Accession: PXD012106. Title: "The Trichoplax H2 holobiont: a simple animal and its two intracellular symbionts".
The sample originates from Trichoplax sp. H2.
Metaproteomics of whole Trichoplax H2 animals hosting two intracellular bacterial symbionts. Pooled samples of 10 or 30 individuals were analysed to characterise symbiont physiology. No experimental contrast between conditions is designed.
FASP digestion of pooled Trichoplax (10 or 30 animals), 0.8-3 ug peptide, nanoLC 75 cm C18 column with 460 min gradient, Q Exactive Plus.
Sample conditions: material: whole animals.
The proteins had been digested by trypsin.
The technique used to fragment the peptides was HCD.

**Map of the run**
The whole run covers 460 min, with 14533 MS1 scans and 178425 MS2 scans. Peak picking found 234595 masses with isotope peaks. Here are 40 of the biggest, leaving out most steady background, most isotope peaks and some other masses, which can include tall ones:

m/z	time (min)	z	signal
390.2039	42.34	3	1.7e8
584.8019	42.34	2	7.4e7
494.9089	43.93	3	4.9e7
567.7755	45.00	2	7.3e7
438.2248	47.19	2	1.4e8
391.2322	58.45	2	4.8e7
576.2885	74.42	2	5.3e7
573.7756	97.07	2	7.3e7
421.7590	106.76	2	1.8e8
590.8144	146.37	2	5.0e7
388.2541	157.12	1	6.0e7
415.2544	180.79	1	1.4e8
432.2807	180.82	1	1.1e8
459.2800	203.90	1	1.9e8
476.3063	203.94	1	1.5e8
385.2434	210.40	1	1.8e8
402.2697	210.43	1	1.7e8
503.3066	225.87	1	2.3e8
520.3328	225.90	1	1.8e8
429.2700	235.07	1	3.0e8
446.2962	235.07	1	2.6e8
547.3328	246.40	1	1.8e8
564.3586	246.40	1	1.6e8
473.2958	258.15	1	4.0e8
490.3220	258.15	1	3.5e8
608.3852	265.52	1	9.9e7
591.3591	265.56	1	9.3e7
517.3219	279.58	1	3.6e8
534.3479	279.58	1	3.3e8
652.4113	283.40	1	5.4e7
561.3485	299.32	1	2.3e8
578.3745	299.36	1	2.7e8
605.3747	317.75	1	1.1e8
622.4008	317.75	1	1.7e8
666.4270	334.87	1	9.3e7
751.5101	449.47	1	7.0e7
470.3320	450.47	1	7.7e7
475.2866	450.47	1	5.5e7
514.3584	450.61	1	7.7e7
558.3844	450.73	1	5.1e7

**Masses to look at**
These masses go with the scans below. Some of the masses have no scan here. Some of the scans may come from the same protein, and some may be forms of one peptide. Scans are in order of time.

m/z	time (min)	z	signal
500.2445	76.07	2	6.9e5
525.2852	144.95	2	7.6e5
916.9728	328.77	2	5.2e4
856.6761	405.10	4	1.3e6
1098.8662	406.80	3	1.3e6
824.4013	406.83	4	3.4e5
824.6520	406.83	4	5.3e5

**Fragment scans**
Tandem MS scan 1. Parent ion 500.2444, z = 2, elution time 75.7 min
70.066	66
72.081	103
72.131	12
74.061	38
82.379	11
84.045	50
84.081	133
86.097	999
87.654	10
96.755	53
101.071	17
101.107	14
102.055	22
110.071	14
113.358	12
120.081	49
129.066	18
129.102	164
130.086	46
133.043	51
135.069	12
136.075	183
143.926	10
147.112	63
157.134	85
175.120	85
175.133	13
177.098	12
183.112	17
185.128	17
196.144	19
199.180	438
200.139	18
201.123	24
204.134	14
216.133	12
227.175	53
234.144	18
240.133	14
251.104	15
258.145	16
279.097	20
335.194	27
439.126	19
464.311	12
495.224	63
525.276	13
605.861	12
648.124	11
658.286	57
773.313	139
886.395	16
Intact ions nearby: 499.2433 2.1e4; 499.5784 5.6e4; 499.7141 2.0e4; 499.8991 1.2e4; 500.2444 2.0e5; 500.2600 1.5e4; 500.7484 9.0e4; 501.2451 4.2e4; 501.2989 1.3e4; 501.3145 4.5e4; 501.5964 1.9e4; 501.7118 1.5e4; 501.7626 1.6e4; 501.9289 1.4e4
Labelled peaks: 147.11 y1 +K, 234.14 y2 +S, 335.19 y3 +T, 495.22 y4 +C[Carbamidomethyl], 658.29 y5 +Y, 773.31 y6 +D, 886.40 y7 +I, 227.18 b2 +LI, 129.10 y1-H2O, 130.09 y1-NH3, 216.13 y2-H2O, 199.18 a2, 251.10 int(DY-CO), 279.10 int(DY), 439.13 int(DYC[Carbamidomethyl]), 74.06 T immonium, 84.08 K-NH3 immonium, 86.10 L/I immonium, 101.11 K immonium, 133.04 C(cam) immonium, 136.08 Y immonium
Suggested sequence: LIDYC[Carbamidomethyl]TSK
Confidence: high

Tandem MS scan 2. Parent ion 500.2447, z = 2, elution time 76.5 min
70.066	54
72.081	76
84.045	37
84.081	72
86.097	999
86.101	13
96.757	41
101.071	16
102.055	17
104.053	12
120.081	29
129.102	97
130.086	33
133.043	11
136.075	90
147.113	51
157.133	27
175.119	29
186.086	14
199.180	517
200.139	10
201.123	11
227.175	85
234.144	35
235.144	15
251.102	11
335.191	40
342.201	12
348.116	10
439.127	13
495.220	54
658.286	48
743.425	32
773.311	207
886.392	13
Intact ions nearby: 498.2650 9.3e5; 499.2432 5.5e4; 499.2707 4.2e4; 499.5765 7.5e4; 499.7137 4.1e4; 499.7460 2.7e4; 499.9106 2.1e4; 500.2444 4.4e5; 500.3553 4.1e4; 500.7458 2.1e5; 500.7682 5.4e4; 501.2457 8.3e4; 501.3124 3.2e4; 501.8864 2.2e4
The same precursor as scan 1. Shared peaks include scan 1's b2, y1, y2, y3, y4, y5, y6 and y7.
Labelled peaks: 147.11 y1 +K, 234.14 y2 +S, 335.19 y3 +T, 495.22 y4 +C[Carbamidomethyl], 658.29 y5 +Y, 773.31 y6 +D, 886.39 y7 +I, 227.18 b2 +LI, 342.20 b3 +D, 129.10 y1-H2O, 130.09 y1-NH3, 199.18 a2, 439.13 int(DYC[Carbamidomethyl]), 84.08 K-NH3 immonium, 86.10 L/I immonium, 133.04 C(cam) immonium, 136.08 Y immonium
Suggested sequence: LIDYC[Carbamidomethyl]TSK
Confidence: high

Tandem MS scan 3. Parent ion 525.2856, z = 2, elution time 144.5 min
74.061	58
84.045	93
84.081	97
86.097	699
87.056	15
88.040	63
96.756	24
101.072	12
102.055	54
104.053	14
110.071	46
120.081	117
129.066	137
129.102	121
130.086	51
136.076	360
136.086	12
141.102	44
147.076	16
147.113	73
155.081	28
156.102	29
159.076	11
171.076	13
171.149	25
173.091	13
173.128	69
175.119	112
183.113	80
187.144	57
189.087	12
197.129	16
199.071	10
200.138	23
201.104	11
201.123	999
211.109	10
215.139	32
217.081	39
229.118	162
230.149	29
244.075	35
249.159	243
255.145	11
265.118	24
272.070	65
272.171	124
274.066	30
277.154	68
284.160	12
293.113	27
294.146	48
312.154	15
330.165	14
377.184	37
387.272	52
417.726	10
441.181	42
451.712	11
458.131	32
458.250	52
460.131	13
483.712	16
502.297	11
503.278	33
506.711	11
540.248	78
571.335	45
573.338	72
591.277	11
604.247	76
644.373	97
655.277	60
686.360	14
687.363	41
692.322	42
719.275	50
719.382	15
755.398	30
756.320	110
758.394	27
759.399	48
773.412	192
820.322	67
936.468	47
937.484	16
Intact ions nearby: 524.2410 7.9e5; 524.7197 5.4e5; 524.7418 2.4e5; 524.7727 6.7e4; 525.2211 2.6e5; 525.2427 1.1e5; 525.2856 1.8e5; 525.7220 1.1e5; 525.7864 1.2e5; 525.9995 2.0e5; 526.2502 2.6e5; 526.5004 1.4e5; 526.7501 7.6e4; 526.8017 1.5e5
Labelled peaks: 175.12 y1 +R, 387.27 y3 +LV, 502.30 y4 +D, 573.34 y5 +A, 644.37 y6 +A, 773.41 y7 +E, 936.47 y8 +Y, 277.15 b2 +IY, 755.40 y7-H2O, 249.16 a2, 84.05 E-H2O immonium, 86.10 L/I immonium, 88.04 D immonium, 102.06 E immonium, 136.08 Y immonium
Suggested sequence: IYEAADLVR
Confidence: high
Probable co-eluting peptide: DLTDYM[Oxidation]M[Oxidation]K (2+, m/z 524.72): 147.11 y1, 229.12 b2, 294.15 y2, 330.17 b3, 441.18 y3, 604.25 y4, 719.28 y5, 820.32 y6

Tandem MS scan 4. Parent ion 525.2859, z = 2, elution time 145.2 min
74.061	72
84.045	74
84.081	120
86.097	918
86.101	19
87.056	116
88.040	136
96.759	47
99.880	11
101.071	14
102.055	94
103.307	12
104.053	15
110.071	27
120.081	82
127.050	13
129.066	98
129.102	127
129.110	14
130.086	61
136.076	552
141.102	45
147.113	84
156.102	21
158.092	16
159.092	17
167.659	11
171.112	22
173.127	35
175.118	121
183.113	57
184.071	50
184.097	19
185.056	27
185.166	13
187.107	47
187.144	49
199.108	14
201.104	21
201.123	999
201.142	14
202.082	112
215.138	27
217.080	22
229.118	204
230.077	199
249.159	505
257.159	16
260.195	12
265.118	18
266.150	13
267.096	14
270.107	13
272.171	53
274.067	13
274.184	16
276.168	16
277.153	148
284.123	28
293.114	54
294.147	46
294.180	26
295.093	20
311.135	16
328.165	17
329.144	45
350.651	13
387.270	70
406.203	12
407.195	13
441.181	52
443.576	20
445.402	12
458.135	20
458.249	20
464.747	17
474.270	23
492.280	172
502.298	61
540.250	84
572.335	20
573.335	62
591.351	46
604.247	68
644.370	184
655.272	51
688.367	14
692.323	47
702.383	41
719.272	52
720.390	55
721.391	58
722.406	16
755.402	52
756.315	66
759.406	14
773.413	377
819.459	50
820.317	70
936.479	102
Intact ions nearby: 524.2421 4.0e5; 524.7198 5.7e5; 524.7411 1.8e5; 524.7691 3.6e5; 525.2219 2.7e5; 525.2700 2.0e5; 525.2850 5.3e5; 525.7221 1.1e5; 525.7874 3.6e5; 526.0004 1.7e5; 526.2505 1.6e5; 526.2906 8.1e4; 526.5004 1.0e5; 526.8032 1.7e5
The same precursor as scan 3. Recurring here: scan 3's b2, y1, y3, y4, y5, y6, y7 and y8.
Labelled peaks: 175.12 y1 +R, 274.18 y2 +V, 387.27 y3 +L, 502.30 y4 +D, 573.34 y5 +A, 644.37 y6 +A, 773.41 y7 +E, 936.48 y8 +Y, 277.15 b2 +IY, 158.09 y1-NH3, 257.16 y2-NH3, 755.40 y7-H2O, 249.16 a2, 265.12 int(YE-CO), 293.11 int(YE), 84.05 E-H2O immonium, 86.10 L/I immonium, 88.04 D immonium, 102.06 E immonium, 136.08 Y immonium
Suggested sequence: IYEAADLVR
Confidence: high
Probable co-eluting peptide: DLTDYM[Oxidation]M[Oxidation]K (2+, m/z 524.72): 147.11 y1, 229.12 b2, 294.15 y2, 441.18 y3, 604.25 y4, 719.27 y5, 820.32 y6

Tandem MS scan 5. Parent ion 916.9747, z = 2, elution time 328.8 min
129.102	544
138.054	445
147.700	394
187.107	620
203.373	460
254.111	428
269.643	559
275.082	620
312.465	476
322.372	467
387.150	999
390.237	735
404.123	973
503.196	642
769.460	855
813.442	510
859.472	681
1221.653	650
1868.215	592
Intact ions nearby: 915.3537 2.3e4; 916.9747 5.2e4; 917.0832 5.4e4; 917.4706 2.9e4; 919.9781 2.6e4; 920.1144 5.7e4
Labelled peaks: 390.24 y4, 859.47 y9, 387.15 b4, 129.10 y1-H2O, 254.11 b3-H2O, 187.11 a2
Suggested sequence: DVGDVDFLINNAGIVSGK
Confidence: low

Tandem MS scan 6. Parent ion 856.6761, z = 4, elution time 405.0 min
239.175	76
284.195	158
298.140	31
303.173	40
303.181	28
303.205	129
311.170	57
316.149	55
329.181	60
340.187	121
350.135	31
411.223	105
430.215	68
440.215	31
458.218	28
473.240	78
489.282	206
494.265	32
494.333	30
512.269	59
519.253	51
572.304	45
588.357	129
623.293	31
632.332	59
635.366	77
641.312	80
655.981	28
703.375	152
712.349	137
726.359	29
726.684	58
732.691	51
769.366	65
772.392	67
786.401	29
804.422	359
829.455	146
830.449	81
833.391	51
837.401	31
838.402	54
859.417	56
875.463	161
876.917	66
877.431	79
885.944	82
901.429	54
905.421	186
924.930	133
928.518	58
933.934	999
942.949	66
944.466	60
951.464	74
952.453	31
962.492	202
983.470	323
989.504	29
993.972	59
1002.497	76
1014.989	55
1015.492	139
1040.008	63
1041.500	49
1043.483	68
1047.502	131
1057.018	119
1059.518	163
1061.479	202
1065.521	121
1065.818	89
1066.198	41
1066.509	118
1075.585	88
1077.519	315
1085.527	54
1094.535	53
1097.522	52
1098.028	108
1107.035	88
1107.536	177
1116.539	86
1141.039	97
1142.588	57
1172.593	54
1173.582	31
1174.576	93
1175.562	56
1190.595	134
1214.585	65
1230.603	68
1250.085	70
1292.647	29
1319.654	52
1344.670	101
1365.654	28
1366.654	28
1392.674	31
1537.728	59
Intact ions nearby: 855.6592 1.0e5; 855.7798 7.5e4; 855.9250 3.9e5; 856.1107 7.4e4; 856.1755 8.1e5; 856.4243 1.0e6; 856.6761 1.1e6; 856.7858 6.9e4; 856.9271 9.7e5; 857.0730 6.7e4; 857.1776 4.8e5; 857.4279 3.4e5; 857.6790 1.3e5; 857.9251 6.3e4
Labelled peaks: 635.37 y6, 829.46 y8 +GH, 928.52 y9 +V, 1075.59 y10 +F, 1319.65 y12 +ED, 1537.73 y14 +SM, 769.37 y14²⁺, 833.39 y15²⁺ +Q, 876.92 y16²⁺ +S, 905.42 y17²⁺ +G, 933.93 y18²⁺ +G, 983.47 y19²⁺ +V, 655.98 y19³⁺, 1040.01 y20²⁺ +L, 1097.52 y21²⁺ +D, 1141.04 y22²⁺ +S, 1214.59 y23²⁺ +F, 1250.09 y24²⁺ +A, 284.20 b3 +GLL, 494.33 b5 +PI, 1344.67 b13, 1172.59 y11-H2O, 1173.58 y11-NH3, 924.93 y18-H2O²⁺, 298.14 int(SDL-H2O), 316.15 int(SDL), 340.19 int(PIE), 350.14 int(FSD), 411.22 int(PIEA), 512.27 int(PIEAT), 641.31 int(PIEATE), 1098.03 y21²⁺ 13C, 1174.58 y11-NH3 13C
Suggested sequence: GLLPIEATEAFSDLVGGSQSMEDFVGHTSATKK as its M+1 isotope
Confidence: high

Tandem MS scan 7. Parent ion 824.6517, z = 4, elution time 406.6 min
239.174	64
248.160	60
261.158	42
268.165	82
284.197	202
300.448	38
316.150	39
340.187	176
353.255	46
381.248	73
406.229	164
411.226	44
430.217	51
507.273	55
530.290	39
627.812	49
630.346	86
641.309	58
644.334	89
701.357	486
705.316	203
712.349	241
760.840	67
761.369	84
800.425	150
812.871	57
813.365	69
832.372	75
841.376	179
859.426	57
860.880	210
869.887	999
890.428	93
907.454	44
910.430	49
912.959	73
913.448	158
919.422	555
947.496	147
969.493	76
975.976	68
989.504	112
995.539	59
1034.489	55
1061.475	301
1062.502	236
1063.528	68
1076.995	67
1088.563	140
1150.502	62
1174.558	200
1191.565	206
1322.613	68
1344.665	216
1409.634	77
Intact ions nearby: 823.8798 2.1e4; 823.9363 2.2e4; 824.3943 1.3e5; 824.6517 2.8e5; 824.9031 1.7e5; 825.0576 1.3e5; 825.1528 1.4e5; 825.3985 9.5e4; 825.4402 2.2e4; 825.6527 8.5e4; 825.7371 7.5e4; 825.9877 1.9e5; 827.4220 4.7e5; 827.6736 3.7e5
Labelled peaks: 248.16 y2 +TK, 406.23 y4 +SA, 507.27 y5 +T, 644.33 y6 +H, 701.36 y7 +G, 800.43 y8 +V, 947.50 y9 +F, 1191.57 y11 +ED, 1322.61 y12 +M, 1409.63 y13 +S, 705.32 y13²⁺, 812.87 y15²⁺ +SQ, 841.38 y16²⁺ +G, 869.89 y17²⁺ +G, 919.42 y18²⁺ +V, 1077.00 y21²⁺ +SDL, 284.20 b3 +GLL, 381.25 b4 +P, 995.54 b10, 1344.67 b13 +FSD, 760.84 y14-NH3²⁺, 832.37 y16-H2O²⁺, 860.88 y17-H2O²⁺, 353.26 a4, 316.15 int(SDL), 340.19 int(PIE), 411.23 int(PIEA), 641.31 int(PIEATE)
Suggested sequence: GLLPIEATEAFSDLVGGSQSMEDFVGHTSATK as its M+1 isotope
Confidence: high

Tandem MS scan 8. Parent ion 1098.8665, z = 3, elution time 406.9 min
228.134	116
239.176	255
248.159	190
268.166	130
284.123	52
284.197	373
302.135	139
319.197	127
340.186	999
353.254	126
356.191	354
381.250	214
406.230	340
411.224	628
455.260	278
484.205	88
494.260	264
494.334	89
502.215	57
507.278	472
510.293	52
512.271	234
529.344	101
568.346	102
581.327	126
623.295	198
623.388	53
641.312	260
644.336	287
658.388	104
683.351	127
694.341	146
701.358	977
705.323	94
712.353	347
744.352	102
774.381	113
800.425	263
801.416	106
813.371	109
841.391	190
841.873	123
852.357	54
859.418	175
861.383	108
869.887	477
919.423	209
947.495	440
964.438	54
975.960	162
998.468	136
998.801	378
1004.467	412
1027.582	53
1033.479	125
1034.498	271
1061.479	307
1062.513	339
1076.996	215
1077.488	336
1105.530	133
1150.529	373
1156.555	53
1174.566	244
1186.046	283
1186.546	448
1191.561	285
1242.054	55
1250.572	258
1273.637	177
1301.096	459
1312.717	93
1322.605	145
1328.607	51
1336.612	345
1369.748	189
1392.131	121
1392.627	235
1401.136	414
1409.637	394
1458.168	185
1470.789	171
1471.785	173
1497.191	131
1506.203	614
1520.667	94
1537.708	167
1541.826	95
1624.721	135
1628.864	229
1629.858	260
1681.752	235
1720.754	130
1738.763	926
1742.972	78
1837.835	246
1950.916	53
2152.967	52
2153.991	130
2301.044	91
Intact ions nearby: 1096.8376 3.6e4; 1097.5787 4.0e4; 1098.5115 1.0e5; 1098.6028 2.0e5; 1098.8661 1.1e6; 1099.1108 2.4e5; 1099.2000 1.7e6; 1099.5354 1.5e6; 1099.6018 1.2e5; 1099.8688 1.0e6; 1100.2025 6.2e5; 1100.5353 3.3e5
Labelled peaks: 248.16 y2 +TK, 319.20 y3 +A, 406.23 y4 +S, 507.28 y5 +T, 644.34 y6 +H, 701.36 y7 +G, 800.43 y8 +V, 947.50 y9 +F, 1062.51 y10 +D, 1191.56 y11 +E, 1322.61 y12 +M, 1409.64 y13 +S, 705.32 y13²⁺, 1537.71 y14 +Q, 1624.72 y15 +S, 1681.75 y16 +G, 1738.76 y17 +G, 869.89 y17²⁺, 1837.84 y18 +V, 919.42 y18²⁺, 1950.92 y19 +L, 975.96 y19²⁺, 1033.48 y20²⁺ +D, 2152.97 y21 +S, 1077.00 y21²⁺, 1150.53 y22²⁺ +F, 1186.05 y23²⁺ +A, 1250.57 y24²⁺ +E, 1301.10 y25²⁺ +T, 1336.61 y26²⁺ +A, 1401.14 y27²⁺ +E, 1506.20 y29²⁺ +PI, 1004.47 y29³⁺, 284.20 b3 +GLL, 381.25 b4 +P, 494.33 b5 +I, 683.35 y7-H2O, 1520.67 y14-NH3, 1720.75 y17-H2O, 861.38 y17-NH3²⁺, 1242.05 y24-NH3²⁺, 1392.13 y27-H2O²⁺, 1497.19 y29-H2O²⁺, 353.25 a4, 284.12 int(EAT-H2O), 302.14 int(EAT), 340.19 int(PIE), 411.22 int(PIEA), 512.27 int(PIEAT), 641.31 int(PIEATE), 1186.55 y23²⁺ 13C, 1392.63 y27-H2O²⁺ 13C
Suggested sequence: GLLPIEATEAFSDLVGGSQSMEDFVGHTSATK
Confidence: high
Probable co-eluting peptide: NLQVLSATGGDINAAIEQLLR (2+, m/z 1098.60): 228.13 b2, 356.19 b3, 455.26 b4, 529.34 y4, 568.35 b5, 658.39 y5, 1312.72 y12, 1369.75 y13, 1470.79 y14, 1541.83 y15, 1628.86 y16

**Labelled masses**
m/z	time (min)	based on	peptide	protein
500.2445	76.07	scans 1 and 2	LIDYC[Carbamidomethyl]TSK	Epidermal retinol dehydrogenase 2 (B3SD14)
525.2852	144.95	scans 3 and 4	IYEAADLVR	Epidermal retinol dehydrogenase 2 (B3SD14)
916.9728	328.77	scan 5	DVGDVDFLINNAGIVSGK (uncertain)	Epidermal retinol dehydrogenase 2 (B3SD14), if the peptide is right
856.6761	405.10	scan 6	GLLPIEATEAFSDLVGGSQSMEDFVGHTSATKK as its M+1 isotope	Epidermal retinol dehydrogenase 2 (B3SD14)
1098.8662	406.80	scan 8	GLLPIEATEAFSDLVGGSQSMEDFVGHTSATK	Epidermal retinol dehydrogenase 2 (B3SD14)
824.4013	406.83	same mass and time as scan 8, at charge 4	GLLPIEATEAFSDLVGGSQSMEDFVGHTSATK	Epidermal retinol dehydrogenase 2 (B3SD14)
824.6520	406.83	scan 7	GLLPIEATEAFSDLVGGSQSMEDFVGHTSATK as its M+1 isotope	Epidermal retinol dehydrogenase 2 (B3SD14)

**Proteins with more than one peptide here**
- Scans 1, 2, 3, 4, 6, 7 and 8: 4 peptides of Epidermal retinol dehydrogenase 2 (TRIADDRAFT_62171, B3SD14, Trichoplax adhaerens). These scans cover residues 102-110, 184-191 and 275-307 of its 309 residues. Scan 5 may belong here too.